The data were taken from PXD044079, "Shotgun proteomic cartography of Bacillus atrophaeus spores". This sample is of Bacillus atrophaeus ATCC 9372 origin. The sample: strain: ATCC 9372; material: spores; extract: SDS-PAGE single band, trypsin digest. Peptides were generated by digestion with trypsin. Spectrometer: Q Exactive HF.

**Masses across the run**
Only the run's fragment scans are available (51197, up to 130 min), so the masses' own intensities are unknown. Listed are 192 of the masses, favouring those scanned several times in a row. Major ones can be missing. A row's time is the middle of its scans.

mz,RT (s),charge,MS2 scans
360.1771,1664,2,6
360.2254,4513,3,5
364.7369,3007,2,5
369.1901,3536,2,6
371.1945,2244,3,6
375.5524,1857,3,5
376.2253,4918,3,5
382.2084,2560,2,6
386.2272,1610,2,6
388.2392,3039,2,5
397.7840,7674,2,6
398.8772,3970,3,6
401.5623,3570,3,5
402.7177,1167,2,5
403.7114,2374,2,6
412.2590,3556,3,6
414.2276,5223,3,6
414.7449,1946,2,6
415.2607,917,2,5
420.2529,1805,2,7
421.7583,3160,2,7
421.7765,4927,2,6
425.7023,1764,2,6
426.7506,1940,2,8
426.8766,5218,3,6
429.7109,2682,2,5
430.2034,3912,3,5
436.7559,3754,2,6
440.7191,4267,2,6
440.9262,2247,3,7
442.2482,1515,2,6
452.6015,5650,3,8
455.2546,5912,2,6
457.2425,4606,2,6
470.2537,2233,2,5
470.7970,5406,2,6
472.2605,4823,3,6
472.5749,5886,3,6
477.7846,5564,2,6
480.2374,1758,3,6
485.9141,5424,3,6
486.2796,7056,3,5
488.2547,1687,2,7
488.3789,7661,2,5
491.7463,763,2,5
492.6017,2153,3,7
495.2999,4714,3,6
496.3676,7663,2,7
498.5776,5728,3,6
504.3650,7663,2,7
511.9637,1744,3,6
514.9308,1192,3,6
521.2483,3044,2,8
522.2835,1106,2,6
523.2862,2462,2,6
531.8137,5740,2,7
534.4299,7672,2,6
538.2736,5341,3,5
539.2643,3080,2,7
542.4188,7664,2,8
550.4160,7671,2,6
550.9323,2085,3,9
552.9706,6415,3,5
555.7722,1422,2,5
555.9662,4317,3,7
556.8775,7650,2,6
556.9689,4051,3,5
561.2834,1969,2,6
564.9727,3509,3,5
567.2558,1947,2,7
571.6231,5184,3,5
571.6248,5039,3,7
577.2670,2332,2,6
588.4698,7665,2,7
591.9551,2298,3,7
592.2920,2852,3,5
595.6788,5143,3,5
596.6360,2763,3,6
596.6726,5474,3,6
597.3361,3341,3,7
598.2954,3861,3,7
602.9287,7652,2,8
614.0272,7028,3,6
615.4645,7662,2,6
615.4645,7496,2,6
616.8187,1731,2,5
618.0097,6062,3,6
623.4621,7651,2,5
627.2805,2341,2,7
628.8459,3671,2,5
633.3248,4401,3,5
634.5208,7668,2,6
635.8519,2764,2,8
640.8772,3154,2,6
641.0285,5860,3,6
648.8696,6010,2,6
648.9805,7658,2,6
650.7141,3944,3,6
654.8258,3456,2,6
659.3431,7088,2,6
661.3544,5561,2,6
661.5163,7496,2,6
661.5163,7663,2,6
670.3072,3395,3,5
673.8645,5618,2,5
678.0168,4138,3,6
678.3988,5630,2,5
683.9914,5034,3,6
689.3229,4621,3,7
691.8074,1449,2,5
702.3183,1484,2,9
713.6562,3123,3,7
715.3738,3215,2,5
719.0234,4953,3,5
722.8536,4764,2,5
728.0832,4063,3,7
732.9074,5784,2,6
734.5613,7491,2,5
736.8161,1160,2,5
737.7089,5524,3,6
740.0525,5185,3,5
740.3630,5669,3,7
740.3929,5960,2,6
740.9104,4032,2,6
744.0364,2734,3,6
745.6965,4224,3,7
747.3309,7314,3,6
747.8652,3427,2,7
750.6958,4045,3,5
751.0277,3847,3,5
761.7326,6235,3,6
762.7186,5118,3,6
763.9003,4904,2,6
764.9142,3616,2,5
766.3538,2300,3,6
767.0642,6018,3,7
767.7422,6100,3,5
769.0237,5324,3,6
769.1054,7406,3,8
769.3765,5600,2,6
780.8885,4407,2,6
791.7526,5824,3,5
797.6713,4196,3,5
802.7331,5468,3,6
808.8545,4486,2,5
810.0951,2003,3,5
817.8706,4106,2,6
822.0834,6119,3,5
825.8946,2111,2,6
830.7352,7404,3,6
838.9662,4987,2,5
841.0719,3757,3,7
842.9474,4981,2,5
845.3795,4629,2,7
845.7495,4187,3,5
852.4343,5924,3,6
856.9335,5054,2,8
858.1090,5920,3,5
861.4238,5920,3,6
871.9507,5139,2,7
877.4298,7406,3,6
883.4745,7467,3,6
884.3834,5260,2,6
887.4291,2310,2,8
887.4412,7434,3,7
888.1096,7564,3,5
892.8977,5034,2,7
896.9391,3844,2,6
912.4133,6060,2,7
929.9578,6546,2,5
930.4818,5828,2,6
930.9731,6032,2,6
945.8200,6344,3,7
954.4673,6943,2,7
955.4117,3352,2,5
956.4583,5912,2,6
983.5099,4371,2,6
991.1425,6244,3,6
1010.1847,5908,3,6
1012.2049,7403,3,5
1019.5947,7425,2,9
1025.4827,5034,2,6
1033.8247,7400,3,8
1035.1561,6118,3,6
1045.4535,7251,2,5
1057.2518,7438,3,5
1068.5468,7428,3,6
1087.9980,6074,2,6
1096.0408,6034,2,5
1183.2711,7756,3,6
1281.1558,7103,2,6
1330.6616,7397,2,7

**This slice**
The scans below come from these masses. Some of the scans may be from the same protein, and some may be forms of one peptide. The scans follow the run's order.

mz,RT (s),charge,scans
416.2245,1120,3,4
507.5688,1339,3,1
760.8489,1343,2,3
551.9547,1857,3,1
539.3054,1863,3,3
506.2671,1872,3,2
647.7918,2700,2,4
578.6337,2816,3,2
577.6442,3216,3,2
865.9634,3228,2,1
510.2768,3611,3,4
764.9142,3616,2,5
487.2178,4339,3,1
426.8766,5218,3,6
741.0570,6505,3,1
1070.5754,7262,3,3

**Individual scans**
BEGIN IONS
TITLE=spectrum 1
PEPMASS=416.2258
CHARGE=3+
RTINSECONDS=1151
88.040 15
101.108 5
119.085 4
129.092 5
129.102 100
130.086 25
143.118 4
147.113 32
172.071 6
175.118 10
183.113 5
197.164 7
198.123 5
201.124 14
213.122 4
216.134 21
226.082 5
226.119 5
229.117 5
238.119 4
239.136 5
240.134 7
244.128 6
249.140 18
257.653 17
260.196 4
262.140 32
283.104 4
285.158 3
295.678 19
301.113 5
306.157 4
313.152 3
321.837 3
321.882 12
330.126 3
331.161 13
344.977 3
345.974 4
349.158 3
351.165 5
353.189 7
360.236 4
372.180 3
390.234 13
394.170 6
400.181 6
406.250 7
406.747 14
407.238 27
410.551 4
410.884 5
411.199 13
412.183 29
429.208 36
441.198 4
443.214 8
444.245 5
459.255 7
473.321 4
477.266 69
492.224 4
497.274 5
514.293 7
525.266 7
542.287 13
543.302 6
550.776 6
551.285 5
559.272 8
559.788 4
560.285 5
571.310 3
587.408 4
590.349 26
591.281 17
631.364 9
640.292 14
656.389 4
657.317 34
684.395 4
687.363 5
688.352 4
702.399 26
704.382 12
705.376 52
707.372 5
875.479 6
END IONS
Annotation: 147.11 -> y1+ +K; 262.14 -> y2+ +D; 390.23 -> y3+ +K; 477.27 -> y4+ +S; 239.14 -> y4++; 590.35 -> y5+ +L; 295.68 -> y5++; 705.38 -> y6+ +D; 353.19 -> y6++; 875.48 -> y8+ +GI; 559.79 -> y10++ +EN; 429.21 -> b4+; 542.29 -> b5+ +I; 657.32 -> b6+ +D; 550.78 -> b10++; 129.10 -> y1-H2O+; 130.09 -> y1-NH3+; 244.13 -> y2-H2O+; 459.26 -> y4-H2O+; 687.36 -> y6-H2O+; 688.35 -> y6-NH3+; 240.13 -> b2-H2O+; 411.20 -> b4-H2O+; 412.18 -> b4-NH3+; 525.27 -> b5-NH3+; 640.29 -> b6-NH3+; 101.11 -> a1+; 514.29 -> a5+; 410.55 -> p-NH3+++; 172.07 -> int. NG; 183.11 -> int. LS-H2O; 198.12 -> int. SK-H2O; 201.12 -> int. LS; 216.13 -> int. SK; 229.12 -> int. ID; 283.10 -> int. ENG-H2O; 301.11 -> int. ENG; 313.15 -> int. SKD-H2O; 331.16 -> int. SKD; 400.18 -> int. NGID; 444.25 -> int. DLSK; 88.04 -> immonium D; 410.88 -> p-NH3+++ isotope; 560.29 -> y10++ isotope
Candidate sequences:
1) KENGIDLSKDK [99%]
Protein: Chaperone protein DnaK (dnaK, A0ABN3ZBE7)

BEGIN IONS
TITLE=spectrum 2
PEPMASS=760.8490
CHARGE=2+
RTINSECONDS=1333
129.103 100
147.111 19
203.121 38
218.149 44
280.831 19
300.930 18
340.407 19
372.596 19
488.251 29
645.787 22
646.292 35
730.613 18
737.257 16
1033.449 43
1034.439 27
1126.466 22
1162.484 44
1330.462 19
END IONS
Annotation: 147.11 -> y1+ +K; 218.15 -> y2+ +A; 1033.45 -> y10+; 1162.48 -> y11+ +E; 645.79 -> y12++ +K; 488.25 -> b4+; 129.10 -> y1-H2O+; 203.12 -> a2+; 646.29 -> y12++ isotope
Candidate sequences:
1) MVKEAEENADADAK [90%]
Protein: Chaperone protein DnaK (dnaK, A0ABN3ZBE7)

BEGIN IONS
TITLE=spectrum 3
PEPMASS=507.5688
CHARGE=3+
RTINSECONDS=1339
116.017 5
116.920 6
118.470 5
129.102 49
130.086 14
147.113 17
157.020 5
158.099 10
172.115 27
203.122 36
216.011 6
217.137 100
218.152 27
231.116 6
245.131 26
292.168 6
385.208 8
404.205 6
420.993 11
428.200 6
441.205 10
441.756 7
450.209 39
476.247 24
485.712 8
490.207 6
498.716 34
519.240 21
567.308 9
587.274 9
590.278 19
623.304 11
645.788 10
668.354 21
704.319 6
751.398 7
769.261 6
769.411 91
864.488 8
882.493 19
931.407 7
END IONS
The same neutral mass as scan 2, in a different charge state and at about the same time. Recurring here: scan 2's y1+, y2+ and y12++.
Annotation: 147.11 -> y1+ +K; 218.15 -> y2+ +A; 519.24 -> y5+ +DAD; 590.28 -> y6+ +A; 704.32 -> y7+ +N; 645.79 -> y12++; 231.12 -> b2+ +MV; 931.41 -> b8+; 129.10 -> y1-H2O+; 130.09 -> y1-NH3+; 203.12 -> a2+
Candidate sequences:
1) MVKEAEENADADAK [90%]
Protein: Chaperone protein DnaK (dnaK, A0ABN3ZBE7)

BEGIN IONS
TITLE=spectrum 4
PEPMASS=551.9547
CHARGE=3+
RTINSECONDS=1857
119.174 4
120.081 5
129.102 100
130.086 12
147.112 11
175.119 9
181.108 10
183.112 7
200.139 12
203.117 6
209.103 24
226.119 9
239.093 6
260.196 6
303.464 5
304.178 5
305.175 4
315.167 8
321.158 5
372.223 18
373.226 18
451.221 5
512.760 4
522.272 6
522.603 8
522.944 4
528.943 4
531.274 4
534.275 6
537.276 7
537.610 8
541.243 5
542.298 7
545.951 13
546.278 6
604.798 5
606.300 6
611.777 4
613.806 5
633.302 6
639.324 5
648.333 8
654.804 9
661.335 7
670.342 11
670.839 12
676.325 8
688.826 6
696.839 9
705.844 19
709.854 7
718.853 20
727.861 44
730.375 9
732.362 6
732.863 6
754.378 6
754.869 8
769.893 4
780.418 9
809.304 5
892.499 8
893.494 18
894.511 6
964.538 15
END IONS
Annotation: 147.11 -> y1+ +K; 260.20 -> y2+ +I; 613.81 -> y11++; 670.34 -> y12++ +L; 727.86 -> y13++ +D; 200.14 -> b2+ +AK; 315.17 -> b3+ +D; 754.38 -> b14++; 129.10 -> y1-H2O+; 130.09 -> y1-NH3+; 604.80 -> y11-H2O++; 661.34 -> y12-H2O++; 718.85 -> y13-H2O++; 183.11 -> b2-NH3+; 688.83 -> b13-H2O++; 545.95 -> p-H2O+++; 546.28 -> p-NH3+++; 670.84 -> y12++ isotope
Candidate sequences:
1) AKDLGTGKEQNITIK + a calcium ion in place of two protons (+37.947 Da) (site open) [40%]
Protein: Chaperone protein DnaK (dnaK, A0ABN3ZBE7), if the peptide is right

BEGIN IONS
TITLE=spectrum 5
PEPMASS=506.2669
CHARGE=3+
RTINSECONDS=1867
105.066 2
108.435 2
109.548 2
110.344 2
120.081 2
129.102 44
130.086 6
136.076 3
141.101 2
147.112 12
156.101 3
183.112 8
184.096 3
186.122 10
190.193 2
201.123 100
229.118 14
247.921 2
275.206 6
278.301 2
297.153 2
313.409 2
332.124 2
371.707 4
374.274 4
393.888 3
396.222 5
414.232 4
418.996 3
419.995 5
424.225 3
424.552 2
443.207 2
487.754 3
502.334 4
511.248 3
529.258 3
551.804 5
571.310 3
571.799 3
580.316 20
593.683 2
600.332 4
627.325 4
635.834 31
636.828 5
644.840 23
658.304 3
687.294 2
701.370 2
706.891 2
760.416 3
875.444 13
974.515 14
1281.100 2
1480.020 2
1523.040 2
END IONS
Annotation: 147.11 -> y1+ +K; 275.21 -> y2+ +K; 374.27 -> y3+ +V; 502.33 -> y4+ +Q; 760.42 -> y6+ +EE; 875.44 -> y7+ +D; 974.52 -> y8+ +V; 487.75 -> y8++; 551.80 -> y9++ +K; 580.32 -> y10++ +G; 644.84 -> y11++ +E; 701.37 -> y12++ +L; 229.12 -> b2+ +DL; 129.10 -> y1-H2O+; 130.09 -> y1-NH3+; 371.71 -> y6-H2O++; 571.31 -> y10-H2O++; 571.80 -> y10-NH3++; 635.83 -> y11-H2O++; 201.12 -> a2+; 186.12 -> int. GK; 414.23 -> int. EGKV
Candidate sequences:
1) DLEGKVDEEQVKK [99%]
Protein: Chaperone protein DnaK (dnaK, A0ABN3ZBE7)

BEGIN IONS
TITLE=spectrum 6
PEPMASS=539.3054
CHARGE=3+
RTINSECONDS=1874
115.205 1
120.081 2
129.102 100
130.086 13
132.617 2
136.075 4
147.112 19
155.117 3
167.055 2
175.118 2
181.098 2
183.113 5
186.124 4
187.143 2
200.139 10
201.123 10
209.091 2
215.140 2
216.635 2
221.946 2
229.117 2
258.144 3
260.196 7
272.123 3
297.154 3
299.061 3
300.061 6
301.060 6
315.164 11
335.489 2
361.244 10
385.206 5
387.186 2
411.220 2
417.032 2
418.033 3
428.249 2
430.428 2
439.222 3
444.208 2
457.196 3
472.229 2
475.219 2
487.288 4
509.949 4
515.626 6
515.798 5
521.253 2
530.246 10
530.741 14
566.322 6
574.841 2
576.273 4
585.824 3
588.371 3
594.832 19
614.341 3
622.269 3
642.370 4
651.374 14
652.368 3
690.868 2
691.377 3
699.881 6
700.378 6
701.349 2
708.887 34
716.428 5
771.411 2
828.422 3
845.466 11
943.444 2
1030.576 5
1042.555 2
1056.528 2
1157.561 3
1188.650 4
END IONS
Annotation: 147.11 -> y1+ +K; 260.20 -> y2+ +I; 361.24 -> y3+ +T; 588.37 -> y5+ +NI; 716.43 -> y6+ +Q; 845.47 -> y7+ +E; 487.29 -> y8++ +K; 515.80 -> y9++ +G; 566.32 -> y10++ +T; 1188.65 -> y11+ +G; 594.83 -> y11++; 651.37 -> y12++ +L; 708.89 -> y13++ +D; 515.63 -> y14+++ +K; 200.14 -> b2+ +AK; 315.16 -> b3+ +D; 428.25 -> b4+ +L; 129.10 -> y1-H2O+; 130.09 -> y1-NH3+; 585.82 -> y11-H2O++; 642.37 -> y12-H2O++; 699.88 -> y13-H2O++; 700.38 -> y13-NH3++; 183.11 -> b2-NH3+; 297.15 -> b3-H2O+; 411.22 -> b4-NH3+; 186.12 -> int. GK; 187.14 -> int. IT-CO; 201.12 -> int. DL-CO; 215.14 -> int. IT; 229.12 -> int. DL; 258.14 -> int. KE; 387.19 -> int. DLGT
Candidate sequences:
1) AKDLGTGKEQNITIK [99%]
Protein: Chaperone protein DnaK (dnaK, A0ABN3ZBE7)

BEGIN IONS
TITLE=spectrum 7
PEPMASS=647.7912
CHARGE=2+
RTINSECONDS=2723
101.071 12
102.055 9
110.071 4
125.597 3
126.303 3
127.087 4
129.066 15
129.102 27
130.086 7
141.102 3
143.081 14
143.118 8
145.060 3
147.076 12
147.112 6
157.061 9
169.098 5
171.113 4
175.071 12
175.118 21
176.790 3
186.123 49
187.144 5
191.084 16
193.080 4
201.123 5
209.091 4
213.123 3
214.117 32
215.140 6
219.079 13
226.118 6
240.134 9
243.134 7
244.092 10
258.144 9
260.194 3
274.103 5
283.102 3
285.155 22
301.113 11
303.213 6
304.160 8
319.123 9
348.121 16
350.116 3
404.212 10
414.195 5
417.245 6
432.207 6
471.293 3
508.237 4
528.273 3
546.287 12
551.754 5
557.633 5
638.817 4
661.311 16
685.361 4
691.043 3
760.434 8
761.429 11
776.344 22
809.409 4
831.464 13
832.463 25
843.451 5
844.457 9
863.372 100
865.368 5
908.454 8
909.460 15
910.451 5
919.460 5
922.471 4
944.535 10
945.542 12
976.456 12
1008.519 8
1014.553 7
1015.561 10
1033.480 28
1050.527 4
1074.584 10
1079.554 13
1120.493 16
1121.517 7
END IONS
Annotation: 175.12 -> y1+ +R; 304.16 -> y2+ +E; 417.25 -> y3+ +I; 546.29 -> y4+ +E; 661.31 -> y5+ +D; 776.34 -> y6+ +D; 863.37 -> y7+ +S; 976.46 -> y8+ +L; 1033.48 -> y9+ +G; 175.07 -> b2+ +SS; 319.12 -> b4+ +SG; 432.21 -> b5+ +L; 528.27 -> y4-H2O+; 508.24 -> y9-H2O++; 551.75 -> y10-H2O++; 157.06 -> b2-H2O+; 244.09 -> b3-H2O+; 301.11 -> b4-H2O+; 414.20 -> b5-H2O+; 147.08 -> a2+; 404.21 -> a5+; 240.13 -> int. SGL-H2O; 258.14 -> int. SGL; 102.06 -> immonium E
Candidate sequences:
1) SSSGLSDDEIER [99%]
Protein: Chaperone protein DnaK (dnaK, A0ABN3ZBE7)

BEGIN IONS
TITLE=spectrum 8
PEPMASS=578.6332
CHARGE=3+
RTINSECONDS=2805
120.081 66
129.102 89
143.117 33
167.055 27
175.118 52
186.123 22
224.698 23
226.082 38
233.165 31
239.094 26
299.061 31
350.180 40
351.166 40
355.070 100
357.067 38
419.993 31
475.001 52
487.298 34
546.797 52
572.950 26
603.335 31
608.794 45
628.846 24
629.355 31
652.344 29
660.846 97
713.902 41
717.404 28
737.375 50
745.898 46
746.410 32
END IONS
Annotation: 175.12 -> y1+ +R; 487.30 -> y4+ +ALQ; 546.80 -> y9++; 603.34 -> y10++ +L; 660.85 -> y11++ +D; 717.40 -> y12++ +I; 745.90 -> y13++ +G; 628.85 -> y11-CH4SO++; 652.34 -> y11-NH3++; 713.90 -> y13-CH4SO++; 226.08 -> b2-H2O+; 572.95 -> p-NH3+++
Candidate sequences:
1) ENGIDLSKDKM[Oxidation]ALQR [99%]
Protein: Chaperone protein DnaK (dnaK, A0ABN3ZBE7)

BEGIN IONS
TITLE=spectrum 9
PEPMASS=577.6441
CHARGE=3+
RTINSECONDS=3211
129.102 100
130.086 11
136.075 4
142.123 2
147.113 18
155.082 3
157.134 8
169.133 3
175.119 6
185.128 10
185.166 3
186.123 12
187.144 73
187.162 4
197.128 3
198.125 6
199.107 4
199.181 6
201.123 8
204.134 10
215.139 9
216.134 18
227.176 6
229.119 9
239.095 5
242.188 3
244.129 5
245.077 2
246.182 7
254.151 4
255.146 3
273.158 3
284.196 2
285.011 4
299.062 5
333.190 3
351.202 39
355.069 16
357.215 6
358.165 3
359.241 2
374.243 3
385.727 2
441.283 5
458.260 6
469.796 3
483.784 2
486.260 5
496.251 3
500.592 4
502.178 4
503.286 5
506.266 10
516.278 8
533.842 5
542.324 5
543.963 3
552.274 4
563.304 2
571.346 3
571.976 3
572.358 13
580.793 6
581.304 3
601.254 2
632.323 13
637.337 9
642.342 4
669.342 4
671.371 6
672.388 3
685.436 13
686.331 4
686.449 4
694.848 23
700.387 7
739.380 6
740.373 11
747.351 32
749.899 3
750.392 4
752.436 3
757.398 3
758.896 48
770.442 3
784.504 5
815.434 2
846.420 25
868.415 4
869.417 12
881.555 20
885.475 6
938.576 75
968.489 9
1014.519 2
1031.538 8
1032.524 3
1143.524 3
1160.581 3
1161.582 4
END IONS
Annotation: 147.11 -> y1+ +K; 246.18 -> y2+ +V; 374.24 -> y3+ +Q; 503.29 -> y4+ +E; 632.32 -> y5+ +E; 747.35 -> y6+ +D; 846.42 -> y7+ +V; 1031.54 -> y9+ +GK; 516.28 -> y9++; 1160.58 -> y10+ +E; 580.79 -> y10++; 637.34 -> y11++ +L; 694.85 -> y12++ +D; 758.90 -> y13++ +K; 506.27 -> y13+++; 815.43 -> y14++ +L; 543.96 -> y14+++; 215.14 -> b2+ +TL; 458.26 -> b4+ +KD; 571.35 -> b5+ +L; 700.39 -> b6+ +E; 129.10 -> y1-H2O+; 130.09 -> y1-NH3+; 357.22 -> y3-NH3+; 486.26 -> y4-NH3+; 1014.52 -> y9-NH3+; 686.33 -> y12-NH3++; 749.90 -> y13-H2O++; 197.13 -> b2-H2O+; 483.78 -> b9-H2O++; 187.14 -> a2+; 672.39 -> a6+; 502.18 -> int. DEEQ; 1161.58 -> y10+ isotope
Candidate sequences:
1) TLKDLEGKVDEEQVK [99%]
Protein: Chaperone protein DnaK (dnaK, A0ABN3ZBE7)

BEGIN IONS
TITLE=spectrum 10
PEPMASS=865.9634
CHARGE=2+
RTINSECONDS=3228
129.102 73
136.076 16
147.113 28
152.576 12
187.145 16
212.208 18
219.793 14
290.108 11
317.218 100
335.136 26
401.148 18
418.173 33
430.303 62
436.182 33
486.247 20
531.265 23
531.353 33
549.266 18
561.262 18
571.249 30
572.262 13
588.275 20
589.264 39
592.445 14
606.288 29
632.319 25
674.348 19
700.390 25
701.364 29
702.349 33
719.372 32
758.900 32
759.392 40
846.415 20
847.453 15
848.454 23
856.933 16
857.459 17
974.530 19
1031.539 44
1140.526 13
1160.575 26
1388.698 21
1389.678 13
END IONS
Same neutral mass as scan 9, at another charge and at about the same time. Recurring here: that scan's b6+, y1+, y5+, y7+, y9+, y10+ and y13++.
Annotation: 147.11 -> y1+ +K; 632.32 -> y5+; 846.42 -> y7+ +VD; 974.53 -> y8+ +K; 1031.54 -> y9+ +G; 1160.58 -> y10+ +E; 1388.70 -> y12+ +DL; 758.90 -> y13++ +K; 700.39 -> b6+; 129.10 -> y1-H2O+; 187.15 -> a2+; 857.46 -> p-NH3++
Candidate sequences:
1) TLKDLEGKVDEEQVK [99%]
Protein: Chaperone protein DnaK (dnaK, A0ABN3ZBE7)

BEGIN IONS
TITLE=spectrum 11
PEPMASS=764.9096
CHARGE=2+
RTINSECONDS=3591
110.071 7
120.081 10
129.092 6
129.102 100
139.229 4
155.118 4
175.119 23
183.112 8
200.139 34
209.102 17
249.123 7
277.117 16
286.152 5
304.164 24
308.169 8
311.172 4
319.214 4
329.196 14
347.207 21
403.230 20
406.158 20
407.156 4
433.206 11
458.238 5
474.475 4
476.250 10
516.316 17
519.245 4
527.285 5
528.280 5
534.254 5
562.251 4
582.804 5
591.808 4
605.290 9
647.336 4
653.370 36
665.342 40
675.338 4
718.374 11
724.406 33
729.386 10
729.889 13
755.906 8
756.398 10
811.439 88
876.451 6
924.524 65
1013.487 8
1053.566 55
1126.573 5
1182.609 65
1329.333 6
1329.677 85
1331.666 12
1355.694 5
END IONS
Annotation: 175.12 -> y1+ +R; 304.16 -> y2+ +E; 403.23 -> y3+ +V; 516.32 -> y4+ +L; 653.37 -> y5+ +H; 724.41 -> y6+ +A; 811.44 -> y7+ +S; 924.52 -> y8+ +L; 1053.57 -> y9+ +E; 527.29 -> y9++; 1182.61 -> y10+ +E; 591.81 -> y10++; 1329.68 -> y11+ +F; 665.34 -> y11++; 729.39 -> y12++ +K; 200.14 -> b2+ +AK; 347.21 -> b3+ +F; 476.25 -> b4+ +E; 605.29 -> b5+ +E; 718.37 -> b6+ +L; 876.45 -> b8+ +SA; 1126.57 -> b10+ +HL; 286.15 -> y2-H2O+; 582.80 -> y10-H2O++; 183.11 -> b2-NH3+; 329.20 -> b3-H2O+; 458.24 -> b4-H2O+; 319.21 -> a3+; 755.91 -> p-H2O++; 756.40 -> p-NH3++; 209.10 -> int. AH; 249.12 -> int. FE-CO; 277.12 -> int. FE; 406.16 -> int. FEE; 519.25 -> int. FEEL; 534.25 -> int. KFEE; 110.07 -> immonium H; 120.08 -> immonium F; 729.89 -> y12++ isotope
Candidate sequences:
1) AKFEELSAHLVER [99%]
Protein: Chaperone protein DnaK (dnaK, A0ABN3ZBE7)

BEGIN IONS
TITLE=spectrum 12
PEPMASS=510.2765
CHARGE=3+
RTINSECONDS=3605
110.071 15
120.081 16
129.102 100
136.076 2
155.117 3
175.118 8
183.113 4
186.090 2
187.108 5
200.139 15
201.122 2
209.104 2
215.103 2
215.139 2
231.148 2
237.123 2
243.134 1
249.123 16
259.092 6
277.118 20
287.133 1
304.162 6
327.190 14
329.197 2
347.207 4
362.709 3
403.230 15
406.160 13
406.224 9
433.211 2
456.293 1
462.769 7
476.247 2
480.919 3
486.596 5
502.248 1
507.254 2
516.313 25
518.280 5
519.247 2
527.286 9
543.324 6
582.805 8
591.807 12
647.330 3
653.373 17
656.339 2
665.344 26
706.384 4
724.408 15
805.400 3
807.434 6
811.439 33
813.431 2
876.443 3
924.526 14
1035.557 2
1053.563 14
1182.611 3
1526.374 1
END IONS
Same neutral mass as scan 11, in a different charge state and at about the same time. Recurring here: scan 11's y6+, y7+, y8+, y9+, y9++, y10+, y10++ and y11++.
Annotation: 175.12 -> y1+ +R; 304.16 -> y2+ +E; 403.23 -> y3+ +V; 516.31 -> y4+ +L; 653.37 -> y5+ +H; 327.19 -> y5++; 724.41 -> y6+ +A; 362.71 -> y6++; 811.44 -> y7+ +S; 406.22 -> y7++; 924.53 -> y8+ +L; 462.77 -> y8++; 1053.56 -> y9+ +E; 527.29 -> y9++; 1182.61 -> y10+ +E; 591.81 -> y10++; 665.34 -> y11++ +F; 486.60 -> y12+++ +K; 200.14 -> b2+ +AK; 347.21 -> b3+ +F; 476.25 -> b4+ +E; 805.40 -> b7+ +ELS; 876.44 -> b8+ +A; 507.25 -> b9++ +H; 287.13 -> y2-NH3+; 1035.56 -> y9-H2O+; 518.28 -> y9-H2O++; 582.81 -> y10-H2O++; 656.34 -> y11-H2O++; 183.11 -> b2-NH3+; 329.20 -> b3-H2O+; 201.12 -> int. LS; 209.10 -> int. AH; 215.14 -> int. EL-CO; 243.13 -> int. EL; 249.12 -> int. FE-CO; 259.09 -> int. EE; 277.12 -> int. FE; 406.16 -> int. FEE; 519.25 -> int. FEEL; 110.07 -> immonium H; 120.08 -> immonium F
Candidate sequences:
1) AKFEELSAHLVER [99%]
Protein: Chaperone protein DnaK (dnaK, A0ABN3ZBE7)

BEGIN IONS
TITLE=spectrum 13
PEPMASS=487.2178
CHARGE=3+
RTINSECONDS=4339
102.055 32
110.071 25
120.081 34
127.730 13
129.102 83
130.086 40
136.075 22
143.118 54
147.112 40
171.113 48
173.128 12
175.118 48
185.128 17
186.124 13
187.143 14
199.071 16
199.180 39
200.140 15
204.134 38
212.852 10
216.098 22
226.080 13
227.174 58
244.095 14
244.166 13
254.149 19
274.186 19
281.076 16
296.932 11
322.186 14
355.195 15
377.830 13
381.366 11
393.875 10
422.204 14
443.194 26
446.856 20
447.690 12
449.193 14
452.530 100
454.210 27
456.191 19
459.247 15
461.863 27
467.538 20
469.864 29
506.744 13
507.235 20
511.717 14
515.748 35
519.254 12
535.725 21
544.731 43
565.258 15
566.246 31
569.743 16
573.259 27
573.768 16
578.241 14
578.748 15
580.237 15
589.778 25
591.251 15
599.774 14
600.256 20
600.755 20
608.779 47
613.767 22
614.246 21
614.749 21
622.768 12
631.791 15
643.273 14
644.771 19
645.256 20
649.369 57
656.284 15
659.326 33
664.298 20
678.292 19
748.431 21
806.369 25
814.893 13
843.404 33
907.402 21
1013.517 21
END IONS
Annotation: none made
Candidate sequences: not identified

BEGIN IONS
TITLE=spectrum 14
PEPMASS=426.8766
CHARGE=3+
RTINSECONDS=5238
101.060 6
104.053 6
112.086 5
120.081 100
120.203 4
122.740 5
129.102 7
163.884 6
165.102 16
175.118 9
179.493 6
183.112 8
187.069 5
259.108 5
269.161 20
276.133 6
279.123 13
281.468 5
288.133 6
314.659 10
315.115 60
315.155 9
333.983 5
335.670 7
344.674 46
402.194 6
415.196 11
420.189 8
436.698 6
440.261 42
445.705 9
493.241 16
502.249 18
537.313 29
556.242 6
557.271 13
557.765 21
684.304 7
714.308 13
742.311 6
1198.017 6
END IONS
Annotation: 175.12 -> y1+ +R; 440.26 -> y4+ +PAP; 537.31 -> y5+ +P; 269.16 -> y5++; 402.19 -> y7++ +D[Cation:Ca]I; 445.71 -> y8++ +S; 502.25 -> y9++ +L; 276.13 -> b2+ +FQ; 742.31 -> b6+; 436.70 -> y8-H2O++; 493.24 -> y9-H2O++; 557.27 -> y10-H2O++; 557.77 -> y10-NH3++; 259.11 -> b2-NH3+; 714.31 -> a6+; 112.09 -> immonium R-NH3; 120.08 -> immonium F
Candidate sequences:
1) FQLSDIPPAPR with a calcium ion in place of two protons (+37.947 Da) (unlocalised) [90%]
Protein: Chaperone protein DnaK (dnaK, A0ABN3ZBE7)

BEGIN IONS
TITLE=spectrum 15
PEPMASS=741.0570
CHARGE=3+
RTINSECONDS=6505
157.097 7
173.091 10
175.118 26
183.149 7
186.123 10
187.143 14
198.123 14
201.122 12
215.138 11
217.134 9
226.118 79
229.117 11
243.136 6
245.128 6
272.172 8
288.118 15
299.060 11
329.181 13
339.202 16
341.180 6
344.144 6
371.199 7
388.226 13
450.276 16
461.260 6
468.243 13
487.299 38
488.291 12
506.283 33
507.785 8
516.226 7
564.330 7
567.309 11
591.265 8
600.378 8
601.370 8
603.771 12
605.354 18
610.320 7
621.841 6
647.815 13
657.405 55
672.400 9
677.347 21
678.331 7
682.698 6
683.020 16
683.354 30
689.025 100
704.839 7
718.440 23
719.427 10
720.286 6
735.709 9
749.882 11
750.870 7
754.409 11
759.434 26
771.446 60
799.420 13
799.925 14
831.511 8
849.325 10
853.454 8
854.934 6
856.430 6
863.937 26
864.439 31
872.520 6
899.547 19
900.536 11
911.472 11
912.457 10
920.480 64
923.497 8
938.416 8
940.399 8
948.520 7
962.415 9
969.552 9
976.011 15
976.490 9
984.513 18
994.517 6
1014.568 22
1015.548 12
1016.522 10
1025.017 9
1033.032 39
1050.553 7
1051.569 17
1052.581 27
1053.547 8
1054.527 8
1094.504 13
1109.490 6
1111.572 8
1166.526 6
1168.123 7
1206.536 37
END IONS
Annotation: 175.12 -> y1+ +R; 388.23 -> y3+ +NV; 487.30 -> y4+ +V; 600.38 -> y5+ +I; 657.41 -> y6+ +G; 771.45 -> y7+ +N; 899.55 -> y8+ +K; 450.28 -> y8++; 1014.57 -> y9+ +D; 507.79 -> y9++; 564.33 -> y10++ +I; 749.88 -> y13++ +SFD[Cation:Na]; 799.42 -> y14++ +V; 863.94 -> y15++ +E; 920.48 -> y16++ +I; 984.51 -> y17++ +Q; 1033.03 -> y18++ +P; 689.03 -> y18+++; 157.10 -> b2+ +GV; 1094.50 -> b10+; 371.20 -> y3-NH3+; 754.41 -> y7-NH3+; 854.93 -> y15-H2O++; 911.47 -> y16-H2O++; 976.01 -> y17-NH3++; 339.20 -> int. PQI; 468.24 -> int. PQIE; 567.31 -> int. PQIEV; 799.93 -> y14++ isotope; 864.44 -> y15++ isotope
Candidate sequences:
1) GVPQIEVSFDIDKNGIVNVR + a sodium ion in place of a proton (+21.982 Da) (site open) [90%]
Protein: Chaperone protein DnaK (dnaK, A0ABN3ZBE7)

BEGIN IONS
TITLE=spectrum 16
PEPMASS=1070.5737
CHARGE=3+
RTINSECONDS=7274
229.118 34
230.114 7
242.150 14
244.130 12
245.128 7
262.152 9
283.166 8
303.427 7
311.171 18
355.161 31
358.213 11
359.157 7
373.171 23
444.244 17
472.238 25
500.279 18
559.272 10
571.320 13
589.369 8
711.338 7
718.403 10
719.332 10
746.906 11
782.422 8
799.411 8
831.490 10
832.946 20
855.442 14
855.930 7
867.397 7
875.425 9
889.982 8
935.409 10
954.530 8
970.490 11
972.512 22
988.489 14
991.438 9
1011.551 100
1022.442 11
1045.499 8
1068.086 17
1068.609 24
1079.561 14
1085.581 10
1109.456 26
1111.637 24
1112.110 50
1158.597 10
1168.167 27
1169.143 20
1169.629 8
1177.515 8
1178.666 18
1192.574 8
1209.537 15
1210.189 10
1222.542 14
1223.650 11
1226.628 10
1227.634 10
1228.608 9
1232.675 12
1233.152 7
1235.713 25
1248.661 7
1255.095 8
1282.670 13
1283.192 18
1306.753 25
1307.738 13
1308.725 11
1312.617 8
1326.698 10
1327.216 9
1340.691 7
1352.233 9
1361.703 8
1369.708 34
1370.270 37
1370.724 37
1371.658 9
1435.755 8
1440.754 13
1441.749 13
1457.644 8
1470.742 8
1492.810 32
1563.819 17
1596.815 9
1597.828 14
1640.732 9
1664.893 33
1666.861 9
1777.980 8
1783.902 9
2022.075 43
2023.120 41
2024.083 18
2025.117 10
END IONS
Annotation: 262.15 -> y2+ +SR; 589.37 -> y5+ +LTL; 718.40 -> y6+ +E; 831.49 -> y7+ +L; 1178.67 -> y10+ +PLH; 1235.71 -> y11+ +G; 1306.75 -> y12+ +A; 1492.81 -> y14+ +GE; 746.91 -> y14++; 1563.82 -> y15+ +A; 782.42 -> y15++; 1664.89 -> y16+ +T; 832.95 -> y16++; 1777.98 -> y17+ +I; 2022.08 -> y19+ +PF; 1011.55 -> y19++; 1068.09 -> y20++ +L; 1168.17 -> y22++ +IS; 229.12 -> b2+ +DL; 373.17 -> b4+ +SG; 472.24 -> b5+ +V; 559.27 -> b6+ +S; 875.43 -> b9+ +STQ; 988.49 -> b10+ +I; 245.13 -> y2-NH3+; 358.21 -> y3-NH3+; 954.53 -> y18-NH3++; 1223.65 -> y23-NH3++; 355.16 -> b4-H2O+; 970.49 -> b10-H2O+; 444.24 -> a5+; 230.11 -> int. TAG; 244.13 -> int. SGV; 359.16 -> int. TAGE
Candidate sequences:
1) DLSGVSSTQISLPFITAGEAGPLHLELTLSR [99%]
Protein: Chaperone protein DnaK (dnaK, A0ABN3ZBE7)

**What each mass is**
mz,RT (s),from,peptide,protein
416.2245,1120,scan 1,KENGIDLSKDK,dnaK
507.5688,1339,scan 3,MVKEAEENADADAK,dnaK
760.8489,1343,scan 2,MVKEAEENADADAK,dnaK
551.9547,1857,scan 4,"AKDLGTGKEQNITIK, carrying a calcium ion in place of two protons (+37.947 Da) at an undetermined site (only a guess)","dnaK, if the peptide is right"
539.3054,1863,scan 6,AKDLGTGKEQNITIK,dnaK
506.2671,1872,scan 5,DLEGKVDEEQVKK,dnaK
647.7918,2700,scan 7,SSSGLSDDEIER,dnaK
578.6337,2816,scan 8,ENGIDLSKDKM[Oxidation]ALQR,dnaK
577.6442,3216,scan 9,TLKDLEGKVDEEQVK,dnaK
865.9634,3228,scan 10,TLKDLEGKVDEEQVK,dnaK
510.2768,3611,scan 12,AKFEELSAHLVER,dnaK
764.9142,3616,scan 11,AKFEELSAHLVER,dnaK
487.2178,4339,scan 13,not assigned,-
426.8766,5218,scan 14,FQLSDIPPAPR with a calcium ion in place of two protons (+37.947 Da) (unlocalised),dnaK
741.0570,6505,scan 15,GVPQIEVSFDIDKNGIVNVR with a sodium ion in place of a proton (+21.982 Da) (unlocalised),dnaK
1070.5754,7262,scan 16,DLSGVSSTQISLPFITAGEAGPLHLELTLSR,dnaK

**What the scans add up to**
- Scans 1, 2, 3, 5, 6, 7, 8, 9, 10, 11, 12, 14, 15 and 16: 11 peptides of Chaperone protein DnaK (dnaK, A0ABN3ZBE7). These scans cover residues 216-231, 242-285, 427-498 and 519-534 of its 613 residues. Scan 4 may belong here too.